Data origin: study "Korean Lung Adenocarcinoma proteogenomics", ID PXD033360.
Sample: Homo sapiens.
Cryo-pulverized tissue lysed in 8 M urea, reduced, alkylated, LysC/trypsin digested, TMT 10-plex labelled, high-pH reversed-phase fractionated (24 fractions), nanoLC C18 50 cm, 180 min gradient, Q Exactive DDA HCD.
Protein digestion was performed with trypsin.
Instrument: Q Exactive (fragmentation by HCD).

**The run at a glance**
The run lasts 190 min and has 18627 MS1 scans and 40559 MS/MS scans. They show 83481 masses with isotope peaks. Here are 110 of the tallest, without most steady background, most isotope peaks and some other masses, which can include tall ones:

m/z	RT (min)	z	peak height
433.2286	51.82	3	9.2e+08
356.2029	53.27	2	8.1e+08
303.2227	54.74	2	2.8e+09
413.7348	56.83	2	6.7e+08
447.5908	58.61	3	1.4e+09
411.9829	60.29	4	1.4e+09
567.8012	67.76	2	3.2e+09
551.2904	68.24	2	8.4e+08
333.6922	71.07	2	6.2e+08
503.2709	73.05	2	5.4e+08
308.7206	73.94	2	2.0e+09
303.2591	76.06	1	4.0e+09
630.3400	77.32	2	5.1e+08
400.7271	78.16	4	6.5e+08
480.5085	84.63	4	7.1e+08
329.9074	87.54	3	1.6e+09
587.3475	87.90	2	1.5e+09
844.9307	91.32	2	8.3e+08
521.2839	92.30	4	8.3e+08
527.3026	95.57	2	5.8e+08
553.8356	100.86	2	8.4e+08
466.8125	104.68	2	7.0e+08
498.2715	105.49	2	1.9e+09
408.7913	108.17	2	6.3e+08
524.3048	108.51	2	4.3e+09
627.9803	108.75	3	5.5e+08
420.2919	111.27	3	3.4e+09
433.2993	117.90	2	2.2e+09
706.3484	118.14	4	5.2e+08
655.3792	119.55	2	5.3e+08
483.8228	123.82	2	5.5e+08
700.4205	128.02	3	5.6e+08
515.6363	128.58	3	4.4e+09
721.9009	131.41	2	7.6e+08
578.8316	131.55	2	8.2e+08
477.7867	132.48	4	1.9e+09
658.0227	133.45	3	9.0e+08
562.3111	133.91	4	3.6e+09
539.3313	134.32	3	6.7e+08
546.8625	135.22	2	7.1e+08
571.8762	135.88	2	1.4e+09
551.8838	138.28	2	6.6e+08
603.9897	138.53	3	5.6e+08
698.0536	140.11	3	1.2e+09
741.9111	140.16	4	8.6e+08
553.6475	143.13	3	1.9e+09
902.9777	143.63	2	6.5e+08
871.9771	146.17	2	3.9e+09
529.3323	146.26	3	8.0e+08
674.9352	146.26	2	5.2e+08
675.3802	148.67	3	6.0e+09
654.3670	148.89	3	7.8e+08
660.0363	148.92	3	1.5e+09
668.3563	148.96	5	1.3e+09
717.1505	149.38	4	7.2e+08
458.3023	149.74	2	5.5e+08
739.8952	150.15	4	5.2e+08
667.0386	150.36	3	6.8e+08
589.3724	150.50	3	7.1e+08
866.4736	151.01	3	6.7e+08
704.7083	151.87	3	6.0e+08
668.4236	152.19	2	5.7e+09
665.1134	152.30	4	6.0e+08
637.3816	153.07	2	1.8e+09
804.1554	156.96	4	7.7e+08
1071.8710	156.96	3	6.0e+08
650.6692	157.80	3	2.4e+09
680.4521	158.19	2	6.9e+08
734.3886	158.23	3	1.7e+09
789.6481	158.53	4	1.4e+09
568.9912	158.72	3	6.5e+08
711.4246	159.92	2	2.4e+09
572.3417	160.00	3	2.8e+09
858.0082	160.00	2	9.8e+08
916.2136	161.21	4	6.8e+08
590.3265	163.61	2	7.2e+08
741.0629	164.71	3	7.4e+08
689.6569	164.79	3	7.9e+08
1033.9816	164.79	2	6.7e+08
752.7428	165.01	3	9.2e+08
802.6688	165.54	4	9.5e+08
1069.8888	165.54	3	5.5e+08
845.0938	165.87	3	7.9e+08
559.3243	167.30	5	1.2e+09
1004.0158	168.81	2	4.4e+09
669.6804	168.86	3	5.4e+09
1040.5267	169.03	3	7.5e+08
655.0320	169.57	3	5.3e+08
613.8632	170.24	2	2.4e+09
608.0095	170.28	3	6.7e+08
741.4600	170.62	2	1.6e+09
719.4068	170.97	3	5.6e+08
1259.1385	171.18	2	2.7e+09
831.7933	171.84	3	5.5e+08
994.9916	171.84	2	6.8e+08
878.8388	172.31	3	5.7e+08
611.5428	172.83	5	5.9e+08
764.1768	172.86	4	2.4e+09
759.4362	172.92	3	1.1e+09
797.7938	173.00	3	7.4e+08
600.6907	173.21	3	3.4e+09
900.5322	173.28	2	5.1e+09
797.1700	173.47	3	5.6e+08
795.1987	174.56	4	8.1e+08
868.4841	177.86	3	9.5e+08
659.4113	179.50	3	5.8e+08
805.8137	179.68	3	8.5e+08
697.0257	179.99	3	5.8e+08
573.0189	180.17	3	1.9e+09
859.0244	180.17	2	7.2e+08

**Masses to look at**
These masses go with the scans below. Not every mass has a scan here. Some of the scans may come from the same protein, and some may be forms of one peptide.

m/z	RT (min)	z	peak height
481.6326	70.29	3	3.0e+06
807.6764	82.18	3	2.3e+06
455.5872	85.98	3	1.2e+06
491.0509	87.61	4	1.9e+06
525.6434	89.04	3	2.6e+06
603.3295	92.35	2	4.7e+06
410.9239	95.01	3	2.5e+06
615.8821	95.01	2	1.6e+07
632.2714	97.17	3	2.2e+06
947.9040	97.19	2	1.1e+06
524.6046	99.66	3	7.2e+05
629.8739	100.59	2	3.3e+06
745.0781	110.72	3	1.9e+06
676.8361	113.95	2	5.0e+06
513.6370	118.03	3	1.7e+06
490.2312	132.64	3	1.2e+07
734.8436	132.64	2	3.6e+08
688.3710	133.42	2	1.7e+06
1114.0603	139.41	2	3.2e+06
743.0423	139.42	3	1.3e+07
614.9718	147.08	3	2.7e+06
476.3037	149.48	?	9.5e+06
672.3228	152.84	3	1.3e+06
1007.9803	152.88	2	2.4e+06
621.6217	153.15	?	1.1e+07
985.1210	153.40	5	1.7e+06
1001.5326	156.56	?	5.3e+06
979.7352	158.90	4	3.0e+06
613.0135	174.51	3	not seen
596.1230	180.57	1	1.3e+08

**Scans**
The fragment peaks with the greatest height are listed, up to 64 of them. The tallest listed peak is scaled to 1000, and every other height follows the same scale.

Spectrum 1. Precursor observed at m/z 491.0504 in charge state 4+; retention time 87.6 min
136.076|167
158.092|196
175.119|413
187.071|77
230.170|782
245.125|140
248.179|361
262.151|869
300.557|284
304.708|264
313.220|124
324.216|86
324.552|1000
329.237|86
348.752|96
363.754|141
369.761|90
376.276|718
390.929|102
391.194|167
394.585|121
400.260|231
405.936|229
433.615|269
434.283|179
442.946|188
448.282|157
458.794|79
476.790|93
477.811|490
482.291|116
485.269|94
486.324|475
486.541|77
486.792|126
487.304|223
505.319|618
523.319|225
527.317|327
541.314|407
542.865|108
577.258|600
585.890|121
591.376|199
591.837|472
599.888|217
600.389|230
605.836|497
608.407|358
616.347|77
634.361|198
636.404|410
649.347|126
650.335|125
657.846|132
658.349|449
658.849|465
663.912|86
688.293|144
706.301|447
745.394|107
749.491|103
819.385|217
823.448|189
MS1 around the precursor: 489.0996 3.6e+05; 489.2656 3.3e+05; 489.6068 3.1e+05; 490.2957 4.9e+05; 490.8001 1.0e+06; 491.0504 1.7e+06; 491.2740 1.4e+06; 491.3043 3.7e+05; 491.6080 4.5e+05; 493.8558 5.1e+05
Explained peaks: 376.276 = y1, 505.319 = y2, 634.361 = y3, 486.324 = b4^2, 324.552 = b4^3, 542.865 = b5^2, 599.888 = b6^2, 400.260 = b6^3, 663.912 = b7^2, 442.946 = b7^3, 487.304 = y2-H2O, 616.347 = y3-H2O, 745.394 = y4-NH3, 363.754 = b2-NH3^2, 477.811 = b4-NH3^2, 591.376 = b6-NH3^2, 486.541 = parent-NH3^4, 230.170 = tag ion, 486.792 = parent-NH3^4 isotope, 600.389 = b6^2 isotope
Ranking:
1) (+229.16)-RK(+229.16)LDLNQEEK(+229.16) via the M+1 peak	very strong
Protein: DNA repair protein XRCC1 (XRCC1, P18887)

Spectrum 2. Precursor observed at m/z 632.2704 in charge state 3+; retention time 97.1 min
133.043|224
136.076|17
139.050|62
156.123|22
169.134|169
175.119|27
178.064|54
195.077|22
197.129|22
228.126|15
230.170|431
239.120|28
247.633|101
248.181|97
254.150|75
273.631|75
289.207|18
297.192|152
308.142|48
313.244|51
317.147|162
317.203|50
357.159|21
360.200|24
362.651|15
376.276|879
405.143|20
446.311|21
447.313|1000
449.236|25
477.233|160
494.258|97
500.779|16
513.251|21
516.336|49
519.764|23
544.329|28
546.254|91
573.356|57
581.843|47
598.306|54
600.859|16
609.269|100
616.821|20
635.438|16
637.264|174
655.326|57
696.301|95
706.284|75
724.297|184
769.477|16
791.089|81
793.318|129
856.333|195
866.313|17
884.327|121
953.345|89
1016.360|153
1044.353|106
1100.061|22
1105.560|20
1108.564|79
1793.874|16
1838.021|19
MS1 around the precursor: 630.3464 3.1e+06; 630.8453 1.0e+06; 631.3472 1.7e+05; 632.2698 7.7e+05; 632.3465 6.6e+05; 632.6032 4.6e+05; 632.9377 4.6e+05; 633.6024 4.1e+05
Explained peaks: 376.276 = y1, 447.313 = y2, 598.306 = y3, 655.326 = y4, 317.203 = b1, 477.233 = b2, 637.264 = b3, 724.297 = b4, 884.327 = b5, 1044.353 = b6, 706.284 = b4-H2O, 866.313 = b5-H2O, 289.207 = a1, 449.236 = a2, 609.269 = a3, 696.301 = a4, 856.333 = a5, 1016.360 = a6, 169.134 = PV-CO internal, 197.129 = PV internal, 254.150 = PVG internal, 357.159 = C(+57.02)PV internal, 405.143 = PVGC(+47.98) internal, 133.043 = C(cam) immonium, 230.170 = tag ion
Ranking:
1) (+229.16)-SC(+57.02)C(+57.02)SC(+57.02)C(+57.02)PVGC(+47.98)AK(+229.16)	strong
Protein: Metallothionein-2 (MT2A, P02795) (or a close relative)

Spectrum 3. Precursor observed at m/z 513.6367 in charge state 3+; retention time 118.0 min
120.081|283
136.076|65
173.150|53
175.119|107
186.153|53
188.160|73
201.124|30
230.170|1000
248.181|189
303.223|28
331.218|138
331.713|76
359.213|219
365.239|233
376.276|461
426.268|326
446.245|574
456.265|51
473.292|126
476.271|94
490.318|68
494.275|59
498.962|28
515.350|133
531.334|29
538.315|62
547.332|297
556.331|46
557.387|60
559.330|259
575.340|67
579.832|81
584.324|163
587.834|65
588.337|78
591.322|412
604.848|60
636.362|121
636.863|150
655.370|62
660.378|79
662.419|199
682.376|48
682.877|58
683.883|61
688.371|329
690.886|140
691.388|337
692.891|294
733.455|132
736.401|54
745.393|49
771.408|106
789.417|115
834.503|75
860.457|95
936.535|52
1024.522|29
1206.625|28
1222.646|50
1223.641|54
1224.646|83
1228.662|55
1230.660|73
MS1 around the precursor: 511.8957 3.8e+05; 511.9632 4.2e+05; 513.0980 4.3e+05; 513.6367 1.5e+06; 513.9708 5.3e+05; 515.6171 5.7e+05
Explained peaks: 376.276 = y1, 426.268 = y5^2, 547.332 = y7^2, 604.848 = y8^2, 331.218 = b1, 446.245 = b2, 559.330 = b3, 688.371 = b4, 789.417 = b5, 860.457 = b6, 515.350 = y2-NH3, 662.419 = y3-NH3, 331.713 = y3-NH3^2, 733.455 = y4-NH3, 834.503 = y5-NH3, 771.408 = b5-H2O, 303.223 = a1, 531.334 = a3, 660.378 = a4, 120.081 = F immonium, 230.170 = tag ion
Ranking:
1) (+229.16)-TDLETAFRK(+229.16)	very strong
Protein: Adhesion G protein-coupled receptor F5 (ADGRF5, Q8IZF2)

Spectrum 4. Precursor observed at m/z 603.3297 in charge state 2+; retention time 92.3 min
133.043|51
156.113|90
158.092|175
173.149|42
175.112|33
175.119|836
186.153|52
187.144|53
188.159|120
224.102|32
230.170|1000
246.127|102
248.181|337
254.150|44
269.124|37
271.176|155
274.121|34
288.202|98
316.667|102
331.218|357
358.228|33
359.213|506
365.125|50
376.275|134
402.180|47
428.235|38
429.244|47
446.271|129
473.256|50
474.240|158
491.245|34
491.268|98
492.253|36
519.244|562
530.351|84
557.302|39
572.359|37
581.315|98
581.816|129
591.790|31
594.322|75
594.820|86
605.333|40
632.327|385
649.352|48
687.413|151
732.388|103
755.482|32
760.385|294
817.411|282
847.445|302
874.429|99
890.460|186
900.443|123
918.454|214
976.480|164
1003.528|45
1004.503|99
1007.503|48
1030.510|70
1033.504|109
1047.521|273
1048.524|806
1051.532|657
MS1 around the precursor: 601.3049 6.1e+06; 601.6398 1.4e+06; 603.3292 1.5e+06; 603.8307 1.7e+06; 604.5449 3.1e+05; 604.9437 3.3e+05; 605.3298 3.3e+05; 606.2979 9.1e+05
Explained peaks: 175.119 = y1, 288.202 = y2, 446.271 = y4, 687.413 = y6, 847.445 = y7, 359.213 = b1, 519.244 = b2, 632.327 = b3, 760.385 = b4, 817.411 = b5, 918.454 = b6, 158.092 = y1-NH3, 271.176 = y2-NH3, 429.244 = y4-NH3, 557.302 = y5-NH3, 900.443 = b6-H2O, 331.218 = a1, 491.245 = a2, 732.388 = a4, 890.460 = a6, 594.322 = parent-H2O^2, 594.820 = parent-NH3^2, 246.127 = C(+57.02)L-CO internal, 274.121 = C(+57.02)L internal, 402.180 = C(+57.02)LQ internal, 133.043 = C(cam) immonium, 230.170 = tag ion
Ranking:
1) (+229.16)-EC(+57.02)LQGTIR	very strong
Protein: RanBP-type and C3HC4-type zinc finger-containing protein 1 (RBCK1, Q9BYM8)

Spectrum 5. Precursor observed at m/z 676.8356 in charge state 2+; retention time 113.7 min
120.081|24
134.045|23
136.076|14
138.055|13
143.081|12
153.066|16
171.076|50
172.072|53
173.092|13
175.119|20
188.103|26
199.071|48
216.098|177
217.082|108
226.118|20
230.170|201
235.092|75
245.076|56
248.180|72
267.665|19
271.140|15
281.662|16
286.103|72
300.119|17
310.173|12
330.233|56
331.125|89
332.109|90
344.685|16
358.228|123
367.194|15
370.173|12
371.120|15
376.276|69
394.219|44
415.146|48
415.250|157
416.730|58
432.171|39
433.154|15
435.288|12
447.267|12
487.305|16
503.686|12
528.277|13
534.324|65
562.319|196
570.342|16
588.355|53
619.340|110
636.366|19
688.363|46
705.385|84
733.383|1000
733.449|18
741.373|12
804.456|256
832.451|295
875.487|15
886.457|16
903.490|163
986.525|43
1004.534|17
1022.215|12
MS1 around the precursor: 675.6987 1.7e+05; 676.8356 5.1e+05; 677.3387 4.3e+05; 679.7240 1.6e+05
Explained peaks: 134.045 = y1, 235.092 = y2, 358.228 = b1, 415.250 = b2, 562.319 = b3, 619.340 = b4, 733.383 = b5, 832.451 = b6, 903.490 = b7, 1004.534 = b8, 217.082 = y2-H2O, 331.125 = y3-H2O, 332.109 = y3-NH3, 432.171 = y4-H2O, 433.154 = y4-NH3, 886.457 = b7-NH3, 986.525 = b8-H2O, 330.233 = a1, 534.324 = a3, 705.385 = a5, 804.456 = a6, 172.072 = GN internal, 173.092 = AT internal, 188.103 = TN-CO internal, 216.098 = TN internal, 271.140 = GNV internal, 120.081 = F immonium, 230.170 = tag ion
Ranking:
1) (+229.16)-QGFGNVATNTD	very strong
Protein: Fibrinogen beta chain (FGB, P02675)

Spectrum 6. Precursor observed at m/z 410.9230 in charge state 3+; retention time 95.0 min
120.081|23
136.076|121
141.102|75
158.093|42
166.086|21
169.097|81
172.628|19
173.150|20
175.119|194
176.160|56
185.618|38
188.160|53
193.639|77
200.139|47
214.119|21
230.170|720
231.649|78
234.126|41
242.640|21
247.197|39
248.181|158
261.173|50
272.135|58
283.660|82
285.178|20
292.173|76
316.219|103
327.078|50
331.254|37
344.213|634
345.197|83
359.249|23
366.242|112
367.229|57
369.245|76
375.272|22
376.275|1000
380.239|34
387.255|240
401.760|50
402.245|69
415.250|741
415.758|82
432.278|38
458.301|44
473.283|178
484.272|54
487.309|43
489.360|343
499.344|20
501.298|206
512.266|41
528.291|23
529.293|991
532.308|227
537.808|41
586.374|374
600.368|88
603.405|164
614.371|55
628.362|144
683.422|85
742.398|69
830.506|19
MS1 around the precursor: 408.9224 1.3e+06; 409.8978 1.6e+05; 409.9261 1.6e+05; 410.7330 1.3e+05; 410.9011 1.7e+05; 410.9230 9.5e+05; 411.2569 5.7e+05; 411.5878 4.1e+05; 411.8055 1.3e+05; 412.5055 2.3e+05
Explained peaks: 376.275 = y1, 489.360 = y2, 603.405 = y3, 344.213 = b1, 415.250 = b2, 529.293 = b3, 628.362 = b4, 742.398 = b5, 359.249 = y1-NH3, 586.374 = y3-NH3, 512.266 = b3-NH3, 316.219 = a1, 387.255 = a2, 501.298 = a3, 600.368 = a4, 214.119 = NV internal, 230.170 = tag ion
Ranking:
1) (+229.16)-NANVNLK(+229.16)	very strong
Protein: Ankyrin repeat domain-containing protein 22 (ANKRD22, Q5VYY1)

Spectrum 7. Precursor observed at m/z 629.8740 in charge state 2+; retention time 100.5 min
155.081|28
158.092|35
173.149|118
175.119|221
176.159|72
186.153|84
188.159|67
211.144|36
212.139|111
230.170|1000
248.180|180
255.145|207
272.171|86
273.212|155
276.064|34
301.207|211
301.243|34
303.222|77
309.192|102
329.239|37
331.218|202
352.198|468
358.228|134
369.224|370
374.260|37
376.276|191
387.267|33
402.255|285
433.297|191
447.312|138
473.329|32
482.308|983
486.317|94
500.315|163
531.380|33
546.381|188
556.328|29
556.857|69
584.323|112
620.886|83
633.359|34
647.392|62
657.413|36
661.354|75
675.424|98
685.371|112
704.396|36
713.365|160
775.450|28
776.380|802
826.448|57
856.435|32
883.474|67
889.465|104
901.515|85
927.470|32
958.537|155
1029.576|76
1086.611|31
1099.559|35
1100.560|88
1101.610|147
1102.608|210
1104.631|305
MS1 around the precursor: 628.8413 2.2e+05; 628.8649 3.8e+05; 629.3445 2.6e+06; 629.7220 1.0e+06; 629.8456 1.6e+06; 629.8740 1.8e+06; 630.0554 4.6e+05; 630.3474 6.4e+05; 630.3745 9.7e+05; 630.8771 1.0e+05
Explained peaks: 376.276 = y1, 433.297 = y2, 546.381 = y3, 675.424 = y4, 901.515 = y6, 958.537 = y7, 301.207 = b1, 358.228 = b2, 584.323 = b4, 713.365 = b5, 826.448 = b6, 883.474 = b7, 657.413 = y4-H2O, 273.212 = a1, 556.328 = a4, 685.371 = a5, 230.170 = tag ion
Ranking:
1) (+229.16)-AGPEELGK(+229.16)	very strong
Protein: DNA repair protein XRCC1 (XRCC1, P18887)
Apparently also in the isolation window: (+229.16)-TAVC(+57.02)DIPPR, 2+, precursor 629.34. Ions: 175.119 = y1, 272.171 = y2, 369.224 = y3, 402.255 = b2, 482.308 = y4, 661.354 = b4, 776.380 = b5, 856.435 = y7, 889.465 = b6, 927.470 = y8

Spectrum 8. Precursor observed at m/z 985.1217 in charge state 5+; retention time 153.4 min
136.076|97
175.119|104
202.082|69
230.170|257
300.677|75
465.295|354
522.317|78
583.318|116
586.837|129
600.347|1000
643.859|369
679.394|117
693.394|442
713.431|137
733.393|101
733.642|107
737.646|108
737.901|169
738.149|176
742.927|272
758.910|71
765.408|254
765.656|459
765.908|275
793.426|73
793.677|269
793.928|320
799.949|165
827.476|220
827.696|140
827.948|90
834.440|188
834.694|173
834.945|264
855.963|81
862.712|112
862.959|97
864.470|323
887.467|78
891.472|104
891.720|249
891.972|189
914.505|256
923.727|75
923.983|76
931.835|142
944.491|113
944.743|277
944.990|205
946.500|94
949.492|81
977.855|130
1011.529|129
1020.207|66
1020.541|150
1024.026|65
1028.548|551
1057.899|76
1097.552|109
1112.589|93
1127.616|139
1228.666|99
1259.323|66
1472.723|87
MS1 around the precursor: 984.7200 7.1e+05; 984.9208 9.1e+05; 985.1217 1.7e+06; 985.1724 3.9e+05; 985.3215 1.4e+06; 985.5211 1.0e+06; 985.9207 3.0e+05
Explained peaks: 175.119 = y1, 600.347 = y5, 300.677 = y5^2, 713.431 = y6, 827.476 = y7, 914.505 = y8, 1028.548 = y9, 1127.616 = y10, 1228.666 = y11, 1472.723 = y13, 465.295 = b4^2, 522.317 = b5^2, 586.837 = b6^2, 643.859 = b7^2, 693.394 = b8^2, 742.927 = b9^2, 799.949 = b10^2, 864.470 = b11^2, 1097.552 = b15^2, 931.835 = b18^3, 1020.207 = b20^3, 1057.899 = b21^3, 583.318 = y5-NH3, 1011.529 = y9-NH3, 855.963 = b11-NH3^2, 1024.026 = b14-H2O^2, 202.082 = NS internal, 136.076 = Y immonium, 230.170 = tag ion, 1020.541 = b20^3 isotope
Ranking:
1) (+229.16)-QVK(+229.16)DNENVVNEYSSELEK(+229.16)HQLYIDETVNSNIPTNLR via the M+2 peak	very strong
Protein: Fibrinogen beta chain (FGB, P02675)

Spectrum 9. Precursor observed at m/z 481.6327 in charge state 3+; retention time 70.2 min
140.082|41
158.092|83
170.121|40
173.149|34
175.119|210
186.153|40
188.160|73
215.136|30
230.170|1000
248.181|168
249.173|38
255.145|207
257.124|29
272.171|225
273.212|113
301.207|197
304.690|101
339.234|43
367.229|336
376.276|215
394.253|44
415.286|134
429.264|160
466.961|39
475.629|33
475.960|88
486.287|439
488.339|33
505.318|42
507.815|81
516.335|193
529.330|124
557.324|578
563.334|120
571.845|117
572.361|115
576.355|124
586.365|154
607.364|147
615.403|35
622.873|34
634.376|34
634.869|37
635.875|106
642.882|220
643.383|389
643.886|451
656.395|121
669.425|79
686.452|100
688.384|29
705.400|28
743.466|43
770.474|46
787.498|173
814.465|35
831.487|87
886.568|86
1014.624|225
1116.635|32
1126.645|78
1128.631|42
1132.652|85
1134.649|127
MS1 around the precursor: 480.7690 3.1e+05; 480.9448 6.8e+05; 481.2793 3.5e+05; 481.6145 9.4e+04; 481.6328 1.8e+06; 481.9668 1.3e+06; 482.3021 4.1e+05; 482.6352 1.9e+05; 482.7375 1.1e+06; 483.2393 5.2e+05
Explained peaks: 175.119 = y1, 272.171 = y2, 686.452 = y4, 787.498 = y5, 394.253 = y5^2, 886.568 = y6, 1014.624 = y8, 507.815 = y8^2, 571.845 = y9^2, 301.207 = b1, 429.264 = b2, 486.287 = b3, 557.324 = b4, 656.395 = b5, 814.465 = b7, 586.365 = b8^2, 158.092 = y1-NH3, 255.145 = y2-NH3, 669.425 = y4-NH3, 770.474 = y5-NH3, 563.334 = y9-NH3^2, 273.212 = a1, 529.330 = a4, 475.629 = parent-H2O^3, 475.960 = parent-NH3^3, 257.124 = QGA internal, 415.286 = GK(+229.16) internal, 516.335 = TGK(+229.16) internal, 615.403 = VTGK(+229.16) internal, 230.170 = tag ion
Ranking:
1) (+229.16)-AQGAVTGK(+229.16)PR	very strong
Protein: DNA repair protein XRCC1 (XRCC1, P18887)

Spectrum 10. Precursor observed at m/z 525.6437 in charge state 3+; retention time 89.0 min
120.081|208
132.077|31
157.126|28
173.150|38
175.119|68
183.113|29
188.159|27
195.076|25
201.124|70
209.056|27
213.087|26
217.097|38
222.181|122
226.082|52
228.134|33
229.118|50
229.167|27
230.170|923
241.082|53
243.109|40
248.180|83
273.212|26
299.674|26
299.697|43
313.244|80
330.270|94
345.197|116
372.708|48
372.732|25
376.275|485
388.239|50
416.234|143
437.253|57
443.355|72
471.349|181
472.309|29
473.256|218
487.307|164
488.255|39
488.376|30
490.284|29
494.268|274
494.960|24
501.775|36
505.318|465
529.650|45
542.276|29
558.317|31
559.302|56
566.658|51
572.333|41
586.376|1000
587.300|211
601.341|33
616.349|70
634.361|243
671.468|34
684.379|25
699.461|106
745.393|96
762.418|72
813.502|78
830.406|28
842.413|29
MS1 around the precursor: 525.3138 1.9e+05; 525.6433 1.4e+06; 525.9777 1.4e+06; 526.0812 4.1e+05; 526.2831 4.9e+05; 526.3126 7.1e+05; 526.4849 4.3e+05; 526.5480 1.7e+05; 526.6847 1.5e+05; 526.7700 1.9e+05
Explained peaks: 376.275 = y1, 505.318 = y2, 634.361 = y3, 762.418 = y4, 471.349 = b2, 586.376 = b3, 699.461 = b4, 813.502 = b5, 487.307 = y2-H2O, 616.349 = y3-H2O, 745.393 = y4-NH3, 372.708 = y4-H2O^2, 330.270 = a1, 443.355 = a2, 671.468 = a4, 201.124 = LD-CO internal, 228.134 = LN internal, 229.118 = LD internal, 243.109 = NQ internal, 230.170 = tag ion
Ranking:
1) K(+229.16)LDLNQEEK(+229.16)	strong
Protein: DNA repair protein XRCC1 (XRCC1, P18887)

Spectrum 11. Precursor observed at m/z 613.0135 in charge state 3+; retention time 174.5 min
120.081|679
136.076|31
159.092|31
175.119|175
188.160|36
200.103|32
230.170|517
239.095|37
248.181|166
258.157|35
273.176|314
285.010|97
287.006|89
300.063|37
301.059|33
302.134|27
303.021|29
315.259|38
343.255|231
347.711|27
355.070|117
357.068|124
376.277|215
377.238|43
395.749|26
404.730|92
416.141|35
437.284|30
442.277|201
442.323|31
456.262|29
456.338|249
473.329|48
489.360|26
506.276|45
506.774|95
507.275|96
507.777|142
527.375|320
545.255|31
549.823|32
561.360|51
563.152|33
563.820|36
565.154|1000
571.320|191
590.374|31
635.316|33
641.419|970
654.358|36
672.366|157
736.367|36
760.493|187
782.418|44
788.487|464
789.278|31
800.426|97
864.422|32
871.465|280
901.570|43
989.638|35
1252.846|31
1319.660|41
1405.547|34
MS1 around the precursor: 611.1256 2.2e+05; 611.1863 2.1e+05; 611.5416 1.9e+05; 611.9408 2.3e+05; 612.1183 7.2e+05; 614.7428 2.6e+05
Explained peaks: -
Ranking: unidentified

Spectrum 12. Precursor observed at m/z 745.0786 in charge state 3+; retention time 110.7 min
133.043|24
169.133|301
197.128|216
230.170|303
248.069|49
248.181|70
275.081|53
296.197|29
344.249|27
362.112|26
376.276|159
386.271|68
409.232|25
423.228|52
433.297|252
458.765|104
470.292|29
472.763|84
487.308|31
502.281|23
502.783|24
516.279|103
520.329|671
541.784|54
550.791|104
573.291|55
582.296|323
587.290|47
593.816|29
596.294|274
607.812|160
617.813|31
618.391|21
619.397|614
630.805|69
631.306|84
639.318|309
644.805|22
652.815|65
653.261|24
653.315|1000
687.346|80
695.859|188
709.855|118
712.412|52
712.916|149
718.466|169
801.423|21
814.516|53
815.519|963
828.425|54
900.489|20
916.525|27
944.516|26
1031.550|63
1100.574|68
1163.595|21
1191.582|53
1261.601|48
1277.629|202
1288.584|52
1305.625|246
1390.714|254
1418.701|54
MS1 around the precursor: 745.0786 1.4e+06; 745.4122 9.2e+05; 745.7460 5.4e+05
Explained peaks: 376.276 = y1, 433.297 = y2, 520.329 = y3, 619.397 = y4, 718.466 = y5, 815.519 = y6, 386.271 = b1, 423.228 = b5^2, 944.516 = b6, 472.763 = b6^2, 1031.550 = b7, 516.279 = b7^2, 1191.582 = b8, 596.294 = b8^2, 1305.625 = b9, 653.315 = b9^2, 1418.701 = b10, 709.855 = b10^2, 470.292 = b2-NH3, 828.425 = b5-NH3, 587.290 = b8-H2O^2, 644.805 = b9-NH3^2, 916.525 = a6, 1277.629 = a9, 1390.714 = a10, 169.133 = PV-CO internal, 197.128 = PV internal, 248.069 = SC(+57.02) internal, 275.081 = C(+57.02)N internal, 296.197 = PVV internal, 362.112 = SC(+57.02)N internal, 133.043 = C(cam) immonium, 230.170 = tag ion
Ranking:
1) (+229.16)-RTPC(+57.02)TVSC(+57.02)NIPVVSGK(+229.16)	very strong
Protein: Fibrinogen beta chain (FGB, P02675)

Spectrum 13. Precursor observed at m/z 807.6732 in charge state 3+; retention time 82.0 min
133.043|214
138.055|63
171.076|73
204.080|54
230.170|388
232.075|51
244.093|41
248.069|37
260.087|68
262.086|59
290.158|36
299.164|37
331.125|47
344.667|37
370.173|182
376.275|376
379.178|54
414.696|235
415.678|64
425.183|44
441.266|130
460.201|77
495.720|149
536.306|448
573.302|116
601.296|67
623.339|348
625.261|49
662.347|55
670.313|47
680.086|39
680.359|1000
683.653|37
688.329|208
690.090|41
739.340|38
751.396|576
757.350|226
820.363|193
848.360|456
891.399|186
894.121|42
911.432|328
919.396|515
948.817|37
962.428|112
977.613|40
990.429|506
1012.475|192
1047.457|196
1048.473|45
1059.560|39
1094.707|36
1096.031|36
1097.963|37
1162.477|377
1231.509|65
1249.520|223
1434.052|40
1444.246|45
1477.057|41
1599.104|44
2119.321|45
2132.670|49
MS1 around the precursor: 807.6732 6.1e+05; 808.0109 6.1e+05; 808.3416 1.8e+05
Explained peaks: 376.275 = y1, 536.306 = y2, 623.339 = y3, 680.359 = y4, 751.396 = y5, 911.432 = y6, 1012.475 = y7, 441.266 = b2, 601.296 = b3, 688.329 = b4, 848.360 = b5, 919.396 = b6, 990.429 = b7, 1047.457 = b8, 1162.477 = b9, 1249.520 = b10, 662.347 = y4-H2O, 670.313 = b4-H2O, 1231.509 = b10-H2O, 573.302 = a3, 820.363 = a5, 891.399 = a6, 204.080 = C(+57.02)A-CO internal, 232.075 = C(+57.02)A internal, 244.093 = AGD internal, 248.069 = C(+57.02)S internal, 260.087 = GDS internal, 262.086 = C(+57.02)T internal, 331.125 = AGDS internal, 133.043 = C(cam) immonium, 230.170 = tag ion
Ranking:
1) (+229.16)-PNC(+57.02)SC(+57.02)AAGDSC(+57.02)TC(+57.02)AGSC(+57.02)K(+229.16)	very strong
Protein: Metallothionein-2 (MT2A, P02795)

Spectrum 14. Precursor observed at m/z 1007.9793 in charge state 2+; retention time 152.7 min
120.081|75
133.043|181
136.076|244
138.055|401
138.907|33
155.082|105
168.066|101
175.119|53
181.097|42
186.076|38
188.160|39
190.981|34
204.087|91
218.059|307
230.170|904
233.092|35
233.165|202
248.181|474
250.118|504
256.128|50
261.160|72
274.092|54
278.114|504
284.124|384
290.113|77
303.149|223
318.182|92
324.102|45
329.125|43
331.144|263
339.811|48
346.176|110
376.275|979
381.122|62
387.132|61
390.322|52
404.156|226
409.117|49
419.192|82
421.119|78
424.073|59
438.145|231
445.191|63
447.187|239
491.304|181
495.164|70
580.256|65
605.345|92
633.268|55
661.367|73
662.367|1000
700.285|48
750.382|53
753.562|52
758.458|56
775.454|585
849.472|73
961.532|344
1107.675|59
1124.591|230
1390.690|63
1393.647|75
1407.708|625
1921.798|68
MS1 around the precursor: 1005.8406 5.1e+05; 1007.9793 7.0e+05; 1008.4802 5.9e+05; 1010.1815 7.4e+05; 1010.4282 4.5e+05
Explained peaks: 376.275 = y1, 491.304 = y2, 605.345 = y3, 662.367 = y4, 775.454 = y5, 961.532 = y6, 1124.591 = y7, 1407.708 = y10, 278.114 = b2, 438.145 = b3, 495.164 = b4, 1390.690 = y10-NH3, 421.119 = b3-NH3, 250.118 = a2, 155.082 = PG internal, 218.059 = C(+57.02)G internal, 284.124 = PGE internal, 324.102 = YC(+57.02) internal, 331.144 = C(+57.02)GL internal, 381.122 = YC(+57.02)G internal, 447.187 = PGEY internal, 633.268 = PGEYW internal, 133.043 = C(cam) immonium, 136.076 = Y immonium, 230.170 = tag ion
Ranking:
1) NYC(+57.02)GLPGEYWLGNDK(+229.16)	very strong
Protein: Fibrinogen beta chain (FGB, P02675)

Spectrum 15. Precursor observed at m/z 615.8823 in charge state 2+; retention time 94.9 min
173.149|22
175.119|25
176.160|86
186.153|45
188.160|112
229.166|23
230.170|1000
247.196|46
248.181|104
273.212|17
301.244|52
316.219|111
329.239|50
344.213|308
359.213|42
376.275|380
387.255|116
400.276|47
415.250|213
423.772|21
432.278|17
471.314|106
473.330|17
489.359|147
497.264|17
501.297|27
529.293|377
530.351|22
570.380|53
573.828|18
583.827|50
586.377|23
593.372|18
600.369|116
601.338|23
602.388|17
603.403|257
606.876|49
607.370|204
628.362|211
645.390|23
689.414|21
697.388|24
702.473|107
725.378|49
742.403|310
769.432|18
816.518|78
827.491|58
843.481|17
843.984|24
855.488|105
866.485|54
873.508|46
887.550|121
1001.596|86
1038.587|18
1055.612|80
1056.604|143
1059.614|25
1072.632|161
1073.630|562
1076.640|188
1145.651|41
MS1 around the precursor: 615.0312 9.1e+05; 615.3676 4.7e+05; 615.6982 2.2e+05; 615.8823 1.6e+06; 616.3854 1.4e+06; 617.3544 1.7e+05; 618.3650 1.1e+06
The same neutral mass as scan 6, in a different charge state and at about the same time. Recurring here: scan 6's b1, b2, b3, b4, b5, y1, y2 and y3.
Explained peaks: 376.275 = y1, 489.359 = y2, 603.403 = y3, 702.473 = y4, 816.518 = y5, 887.550 = y6, 344.213 = b1, 415.250 = b2, 529.293 = b3, 628.362 = b4, 742.403 = b5, 855.488 = b6, 586.377 = y3-NH3, 725.378 = b5-NH3, 316.219 = a1, 387.255 = a2, 501.297 = a3, 600.369 = a4, 827.491 = a6, 606.876 = parent-H2O^2, 607.370 = parent-NH3^2, 230.170 = tag ion
Ranking:
1) (+229.16)-NANVNLK(+229.16)	very strong
Protein: Ankyrin repeat domain-containing protein 22 (ANKRD22, Q5VYY1)

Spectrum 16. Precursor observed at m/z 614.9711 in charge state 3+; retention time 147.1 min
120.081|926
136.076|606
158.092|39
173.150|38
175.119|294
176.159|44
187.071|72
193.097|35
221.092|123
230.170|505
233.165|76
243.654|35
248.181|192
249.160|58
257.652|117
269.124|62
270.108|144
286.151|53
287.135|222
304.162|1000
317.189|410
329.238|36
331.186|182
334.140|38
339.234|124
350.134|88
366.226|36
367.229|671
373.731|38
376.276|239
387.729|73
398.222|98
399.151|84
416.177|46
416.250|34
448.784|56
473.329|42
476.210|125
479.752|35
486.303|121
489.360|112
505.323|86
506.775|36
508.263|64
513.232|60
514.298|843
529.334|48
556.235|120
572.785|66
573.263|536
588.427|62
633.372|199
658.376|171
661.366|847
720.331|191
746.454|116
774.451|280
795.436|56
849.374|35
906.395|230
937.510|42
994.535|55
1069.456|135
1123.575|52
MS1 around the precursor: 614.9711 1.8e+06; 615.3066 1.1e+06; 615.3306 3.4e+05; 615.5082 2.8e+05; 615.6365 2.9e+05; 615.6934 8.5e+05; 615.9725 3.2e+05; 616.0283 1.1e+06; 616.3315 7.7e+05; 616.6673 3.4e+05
Explained peaks: 175.119 = y1, 304.162 = y2, 476.210 = y4, 573.263 = y5, 287.135 = y5^2, 720.331 = y6, 849.374 = y7, 906.395 = y8, 1069.456 = y9, 367.229 = b1, 514.298 = b2, 257.652 = b2^2, 661.366 = b3, 331.186 = b3^2, 774.451 = b4, 387.729 = b4^2, 937.510 = b5, 994.535 = b6, 1123.575 = b7, 158.092 = y1-NH3, 286.151 = y2-H2O, 556.235 = y5-NH3, 339.234 = a1, 486.303 = a2, 633.372 = a3, 746.454 = a4, 187.071 = GE internal, 193.097 = YG-CO internal, 221.092 = YG internal, 270.108 = PGD internal, 334.140 = GEF internal, 350.134 = YGE internal, 399.151 = PGDE internal, 120.081 = F immonium, 136.076 = Y immonium, 230.170 = tag ion
Ranking:
1) (+229.16)-HFFLYGEFPGDER	very strong
Protein: DNA repair protein XRCC1 (XRCC1, P18887)

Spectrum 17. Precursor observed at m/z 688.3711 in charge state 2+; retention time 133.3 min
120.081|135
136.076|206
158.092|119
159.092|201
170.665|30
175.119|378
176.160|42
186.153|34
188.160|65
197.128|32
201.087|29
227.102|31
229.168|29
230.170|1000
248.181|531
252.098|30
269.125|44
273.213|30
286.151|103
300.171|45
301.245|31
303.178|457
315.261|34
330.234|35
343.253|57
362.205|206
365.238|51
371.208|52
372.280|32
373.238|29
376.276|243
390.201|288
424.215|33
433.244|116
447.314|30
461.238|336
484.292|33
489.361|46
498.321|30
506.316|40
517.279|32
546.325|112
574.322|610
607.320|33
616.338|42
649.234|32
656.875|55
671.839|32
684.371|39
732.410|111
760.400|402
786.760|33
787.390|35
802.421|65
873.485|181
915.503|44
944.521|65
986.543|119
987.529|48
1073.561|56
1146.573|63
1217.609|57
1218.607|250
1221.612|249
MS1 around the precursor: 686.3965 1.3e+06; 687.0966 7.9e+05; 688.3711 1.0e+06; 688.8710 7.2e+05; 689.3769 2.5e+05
Explained peaks: 175.119 = y1, 303.178 = y2, 616.338 = y5, 802.421 = y6, 915.503 = y7, 986.543 = y8, 390.201 = b1, 461.238 = b2, 574.322 = b3, 760.400 = b4, 873.485 = b5, 944.521 = b6, 1073.561 = b7, 158.092 = y1-NH3, 286.151 = y2-NH3, 362.205 = a1, 433.244 = a2, 546.325 = a3, 732.410 = a4, 201.087 = AE internal, 300.171 = IW internal, 371.208 = AIW internal, 484.292 = AIWL internal, 159.092 = W immonium, 230.170 = tag ion
Ranking:
1) (+229.16)-C(+57.02)AIWLAEQR	very strong
Protein: RanBP-type and C3HC4-type zinc finger-containing protein 1 (RBCK1, Q9BYM8)

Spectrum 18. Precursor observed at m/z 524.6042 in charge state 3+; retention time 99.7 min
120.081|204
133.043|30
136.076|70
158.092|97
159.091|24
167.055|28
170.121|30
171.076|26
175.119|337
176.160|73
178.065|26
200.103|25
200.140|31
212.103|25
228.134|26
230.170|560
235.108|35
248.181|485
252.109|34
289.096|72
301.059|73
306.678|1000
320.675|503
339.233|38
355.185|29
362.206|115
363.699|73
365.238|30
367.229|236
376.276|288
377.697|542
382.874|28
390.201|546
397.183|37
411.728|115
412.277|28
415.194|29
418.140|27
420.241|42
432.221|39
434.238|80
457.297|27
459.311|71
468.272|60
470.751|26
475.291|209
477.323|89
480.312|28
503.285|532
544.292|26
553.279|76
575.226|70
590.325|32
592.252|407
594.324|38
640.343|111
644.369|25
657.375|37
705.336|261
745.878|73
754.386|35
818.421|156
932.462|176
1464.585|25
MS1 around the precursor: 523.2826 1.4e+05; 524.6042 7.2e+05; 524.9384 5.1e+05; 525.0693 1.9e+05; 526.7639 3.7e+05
Explained peaks: 175.119 = y1, 432.221 = y3, 592.252 = y4, 705.336 = y5, 818.421 = y6, 932.462 = y7, 390.201 = b1, 503.285 = b2, 640.343 = b3, 320.675 = b3^2, 754.386 = b4, 377.697 = b4^2, 434.238 = b5^2, 158.092 = y1-NH3, 415.194 = y3-NH3, 575.226 = y4-NH3, 362.206 = a1, 475.291 = a2, 200.140 = NL-CO internal, 228.134 = NL internal, 252.109 = HN internal, 289.096 = C(+57.02)Q internal, 418.140 = C(+57.02)QE internal, 133.043 = C(cam) immonium, 230.170 = tag ion
Ranking:
1) (+229.16)-C(+57.02)LHNLIC(+57.02)QER	very strong
Protein: Adhesion G protein-coupled receptor F5 (ADGRF5, Q8IZF2)

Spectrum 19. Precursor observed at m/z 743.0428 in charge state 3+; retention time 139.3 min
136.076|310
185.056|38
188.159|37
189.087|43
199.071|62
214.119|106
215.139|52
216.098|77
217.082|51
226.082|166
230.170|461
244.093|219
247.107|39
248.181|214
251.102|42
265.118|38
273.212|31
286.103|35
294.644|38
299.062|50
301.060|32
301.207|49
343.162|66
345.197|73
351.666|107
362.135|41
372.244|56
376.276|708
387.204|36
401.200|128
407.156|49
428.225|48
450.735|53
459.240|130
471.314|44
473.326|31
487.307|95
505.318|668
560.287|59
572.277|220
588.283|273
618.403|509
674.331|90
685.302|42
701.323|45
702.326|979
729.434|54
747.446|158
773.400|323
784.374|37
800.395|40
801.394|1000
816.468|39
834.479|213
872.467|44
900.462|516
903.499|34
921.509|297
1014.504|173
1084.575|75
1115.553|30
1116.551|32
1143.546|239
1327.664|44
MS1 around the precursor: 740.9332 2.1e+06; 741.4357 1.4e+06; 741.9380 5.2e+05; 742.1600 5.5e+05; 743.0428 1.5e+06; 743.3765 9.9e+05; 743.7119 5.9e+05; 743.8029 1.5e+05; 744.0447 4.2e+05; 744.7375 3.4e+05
Explained peaks: 376.276 = y1, 505.318 = y2, 618.403 = y3, 747.446 = y4, 834.479 = y5, 921.509 = y6, 1084.575 = y7, 1327.664 = y9, 345.197 = b1, 459.240 = b2, 588.283 = b3, 702.326 = b4, 801.394 = b5, 900.462 = b6, 1014.504 = b7, 1143.546 = b8, 487.307 = y2-H2O, 729.434 = y4-H2O, 816.468 = y5-H2O, 903.499 = y6-H2O, 685.302 = b4-NH3, 784.374 = b5-NH3, 560.287 = a3, 674.331 = a4, 773.400 = a5, 872.467 = a6, 1115.553 = a8, 189.087 = SE-CO internal, 199.071 = SE-H2O internal, 214.119 = NV internal, 216.098 = NE-CO internal, 217.082 = SE internal, 226.082 = NE-H2O internal, 244.093 = NE internal, 251.102 = YS internal, 343.162 = ENV internal, 407.156 = NEY internal, 136.076 = Y immonium, 230.170 = tag ion, 1116.551 = a8 isotope
Ranking:
1) (+229.16)-DNENVVNEYSSELEK(+229.16)	very strong
Protein: Fibrinogen beta chain (FGB, P02675)

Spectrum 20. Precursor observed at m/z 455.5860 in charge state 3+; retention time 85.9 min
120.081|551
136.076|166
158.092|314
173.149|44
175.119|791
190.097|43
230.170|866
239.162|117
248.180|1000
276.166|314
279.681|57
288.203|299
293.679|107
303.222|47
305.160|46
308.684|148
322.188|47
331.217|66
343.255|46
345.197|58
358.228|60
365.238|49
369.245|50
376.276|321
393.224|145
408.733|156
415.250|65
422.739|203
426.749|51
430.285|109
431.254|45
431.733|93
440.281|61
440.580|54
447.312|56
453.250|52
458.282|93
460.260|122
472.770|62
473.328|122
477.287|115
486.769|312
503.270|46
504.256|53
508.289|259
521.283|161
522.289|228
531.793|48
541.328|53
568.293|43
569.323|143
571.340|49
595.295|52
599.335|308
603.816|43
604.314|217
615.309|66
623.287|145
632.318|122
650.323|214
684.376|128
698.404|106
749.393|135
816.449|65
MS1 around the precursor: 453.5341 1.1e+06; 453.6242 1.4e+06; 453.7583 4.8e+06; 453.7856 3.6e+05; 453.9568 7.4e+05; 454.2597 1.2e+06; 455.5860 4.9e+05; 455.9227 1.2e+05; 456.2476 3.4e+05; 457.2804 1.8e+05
Explained peaks: 175.119 = y1, 322.188 = y2, 393.224 = y3, 521.283 = y4, 650.323 = y5, 749.393 = y6, 453.250 = y7^2, 331.217 = b1, 460.260 = b2, 308.684 = b3^2, 422.739 = b5^2, 486.769 = b6^2, 522.289 = b7^2, 158.092 = y1-NH3, 305.160 = y2-NH3, 503.270 = y4-H2O, 504.256 = y4-NH3, 632.318 = y5-H2O, 599.335 = b3-NH3, 698.404 = b4-NH3, 303.222 = a1, 120.081 = F immonium, 230.170 = tag ion
Ranking:
1) (+229.16)-TERVEQAFR	very strong
Protein: Protein-L-isoaspartate O-methyltransferase domain-containing protein 1 (PCMTD1, Q96MG8)

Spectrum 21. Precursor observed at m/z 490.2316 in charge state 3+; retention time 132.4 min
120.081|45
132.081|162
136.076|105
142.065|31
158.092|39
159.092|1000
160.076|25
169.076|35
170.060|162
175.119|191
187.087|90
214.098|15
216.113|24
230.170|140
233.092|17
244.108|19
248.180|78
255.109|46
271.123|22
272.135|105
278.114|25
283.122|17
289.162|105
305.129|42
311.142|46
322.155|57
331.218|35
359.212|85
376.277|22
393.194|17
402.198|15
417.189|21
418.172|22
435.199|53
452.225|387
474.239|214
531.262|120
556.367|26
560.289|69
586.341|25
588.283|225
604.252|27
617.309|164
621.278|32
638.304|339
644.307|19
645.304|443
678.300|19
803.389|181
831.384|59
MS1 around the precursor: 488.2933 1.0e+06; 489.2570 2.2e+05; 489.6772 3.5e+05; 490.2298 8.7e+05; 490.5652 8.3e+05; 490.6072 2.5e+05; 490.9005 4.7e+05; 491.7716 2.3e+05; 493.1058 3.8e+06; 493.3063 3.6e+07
Explained peaks: 175.119 = y1, 289.162 = y2, 452.225 = y3, 638.304 = y4, 359.212 = b1, 474.239 = b2, 531.262 = b3, 588.283 = b4, 645.304 = b5, 831.384 = b6, 158.092 = y1-NH3, 272.135 = y2-NH3, 435.199 = y3-NH3, 621.278 = y4-NH3, 311.142 = y4-NH3^2, 331.218 = a1, 560.289 = a4, 617.309 = a5, 803.389 = a6, 216.113 = GW-CO internal, 244.108 = GW internal, 278.114 = YN internal, 136.076 = Y immonium, 159.092 = W immonium, 230.170 = tag ion
Ranking:
1) (+229.16)-EDGGGWWYNR	very strong
Protein: Fibrinogen beta chain (FGB, P02675)

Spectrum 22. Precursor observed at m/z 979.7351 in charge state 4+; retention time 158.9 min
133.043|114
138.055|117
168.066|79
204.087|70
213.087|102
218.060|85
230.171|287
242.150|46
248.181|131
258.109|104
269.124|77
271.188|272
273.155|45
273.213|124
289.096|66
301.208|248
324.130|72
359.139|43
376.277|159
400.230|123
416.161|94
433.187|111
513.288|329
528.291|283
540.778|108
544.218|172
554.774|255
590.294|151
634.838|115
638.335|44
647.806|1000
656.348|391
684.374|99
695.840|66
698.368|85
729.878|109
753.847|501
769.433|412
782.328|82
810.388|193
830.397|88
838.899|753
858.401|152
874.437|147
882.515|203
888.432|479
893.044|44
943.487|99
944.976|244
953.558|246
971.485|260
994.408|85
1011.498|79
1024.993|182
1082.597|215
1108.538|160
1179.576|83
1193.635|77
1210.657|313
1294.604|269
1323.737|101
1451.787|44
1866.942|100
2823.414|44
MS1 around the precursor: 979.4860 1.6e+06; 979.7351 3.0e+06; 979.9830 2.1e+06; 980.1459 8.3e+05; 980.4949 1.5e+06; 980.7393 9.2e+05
Explained peaks: 301.208 = b1, 513.288 = b3, 698.368 = b6, 858.401 = b7, 971.485 = b8, 1108.538 = b9, 554.774 = b9^2, 1179.576 = b10, 590.294 = b10^2, 1294.604 = b11, 647.806 = b11^2, 753.847 = b13^2, 810.388 = b14^2, 838.899 = b15^2, 888.432 = b16^2, 944.976 = b17^2, 1024.993 = b18^2, 1193.635 = y10-H2O, 273.213 = a1, 943.487 = a8, 213.087 = PD internal, 218.060 = GC(+57.02) internal, 242.150 = QL internal, 258.109 = QE internal, 289.096 = C(+57.02)Q internal, 324.130 = HAD internal, 359.139 = C(+57.02)PT internal, 416.161 = C(+57.02)PTG internal, 544.218 = PTGC(+57.02)Q internal, 133.043 = C(cam) immonium, 230.171 = tag ion
Ranking:
1) (+229.16)-APDAGGC(+57.02)LHADPDLGVLC(+57.02)PTGC(+57.02)QLQEALLQQERP	strong
Protein: Fibrinogen beta chain (FGB, P02675)

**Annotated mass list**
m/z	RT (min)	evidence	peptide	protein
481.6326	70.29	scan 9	(+229.16)-AQGAVTGK(+229.16)PR	XRCC1
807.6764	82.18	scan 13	(+229.16)-PNC(+57.02)SC(+57.02)AAGDSC(+57.02)TC(+57.02)AGSC(+57.02)K(+229.16)	MT2A
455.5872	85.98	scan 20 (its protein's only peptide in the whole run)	(+229.16)-TERVEQAFR	PCMTD1 (rests on one peptide)
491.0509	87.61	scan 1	(+229.16)-RK(+229.16)LDLNQEEK(+229.16) via the M+1 peak	XRCC1
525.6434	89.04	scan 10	K(+229.16)LDLNQEEK(+229.16)	XRCC1
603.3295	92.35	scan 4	(+229.16)-EC(+57.02)LQGTIR	RBCK1
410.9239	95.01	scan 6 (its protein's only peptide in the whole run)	(+229.16)-NANVNLK(+229.16)	ANKRD22 (rests on one peptide)
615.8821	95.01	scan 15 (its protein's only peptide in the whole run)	(+229.16)-NANVNLK(+229.16)	ANKRD22 (rests on one peptide)
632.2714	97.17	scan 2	(+229.16)-SC(+57.02)C(+57.02)SC(+57.02)C(+57.02)PVGC(+47.98)AK(+229.16)	MT2A (or a close relative)
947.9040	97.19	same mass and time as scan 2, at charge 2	(+229.16)-SC(+57.02)C(+57.02)SC(+57.02)C(+57.02)PVGC(+47.98)AK(+229.16)	MT2A (or a close relative)
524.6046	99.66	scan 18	(+229.16)-C(+57.02)LHNLIC(+57.02)QER	ADGRF5
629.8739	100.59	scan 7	(+229.16)-AGPEELGK(+229.16)	XRCC1
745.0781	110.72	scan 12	(+229.16)-RTPC(+57.02)TVSC(+57.02)NIPVVSGK(+229.16)	FGB
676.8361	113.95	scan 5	(+229.16)-QGFGNVATNTD	FGB
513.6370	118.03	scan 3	(+229.16)-TDLETAFRK(+229.16)	ADGRF5
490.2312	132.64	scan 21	(+229.16)-EDGGGWWYNR	FGB
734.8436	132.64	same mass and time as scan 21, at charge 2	(+229.16)-EDGGGWWYNR	FGB
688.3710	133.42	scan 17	(+229.16)-C(+57.02)AIWLAEQR	RBCK1
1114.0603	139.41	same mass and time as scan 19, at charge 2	(+229.16)-DNENVVNEYSSELEK(+229.16)	FGB
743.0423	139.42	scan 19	(+229.16)-DNENVVNEYSSELEK(+229.16)	FGB
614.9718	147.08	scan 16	(+229.16)-HFFLYGEFPGDER	XRCC1
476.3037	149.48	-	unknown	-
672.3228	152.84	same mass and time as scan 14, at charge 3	NYC(+57.02)GLPGEYWLGNDK(+229.16)	FGB
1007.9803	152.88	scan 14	NYC(+57.02)GLPGEYWLGNDK(+229.16)	FGB
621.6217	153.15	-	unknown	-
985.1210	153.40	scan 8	(+229.16)-QVK(+229.16)DNENVVNEYSSELEK(+229.16)HQLYIDETVNSNIPTNLR via the M+2 peak	FGB
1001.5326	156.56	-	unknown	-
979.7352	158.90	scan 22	(+229.16)-APDAGGC(+57.02)LHADPDLGVLC(+57.02)PTGC(+57.02)QLQEALLQQERP	FGB
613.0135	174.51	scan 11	unknown	-
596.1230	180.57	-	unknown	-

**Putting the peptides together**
- Scans 1, 7, 9, 10 and 16: 5 peptides of DNA repair protein XRCC1 (XRCC1, P18887). These scans cover residues 246-255, 291-300, 311-318 and 547-559 of its 633 residues.
- Scans 2 and 13: 2 peptides of Metallothionein-2 (MT2A, P02795). These scans cover residues 3-20 and 32-43 of its 61 residues. 1 of the peptides could also come from a close relative.
- Scans 3 and 18: 2 peptides of Adhesion G protein-coupled receptor F5 (ADGRF5, Q8IZF2). These scans cover residues 133-142 and 199-207 of its 1346 residues.
- Scans 4 and 17: 2 peptides of RanBP-type and C3HC4-type zinc finger-containing protein 1 (RBCK1, Q9BYM8). These scans cover residues 30-38 and 307-314 of its 510 residues.
- Scans 5, 8, 12, 14, 19, 21 and 22: 7 peptides of Fibrinogen beta chain (FGB, P02675). These scans cover residues 89-122, 161-196, 224-239, 301-311, 314-328 and 427-436 of its 491 residues.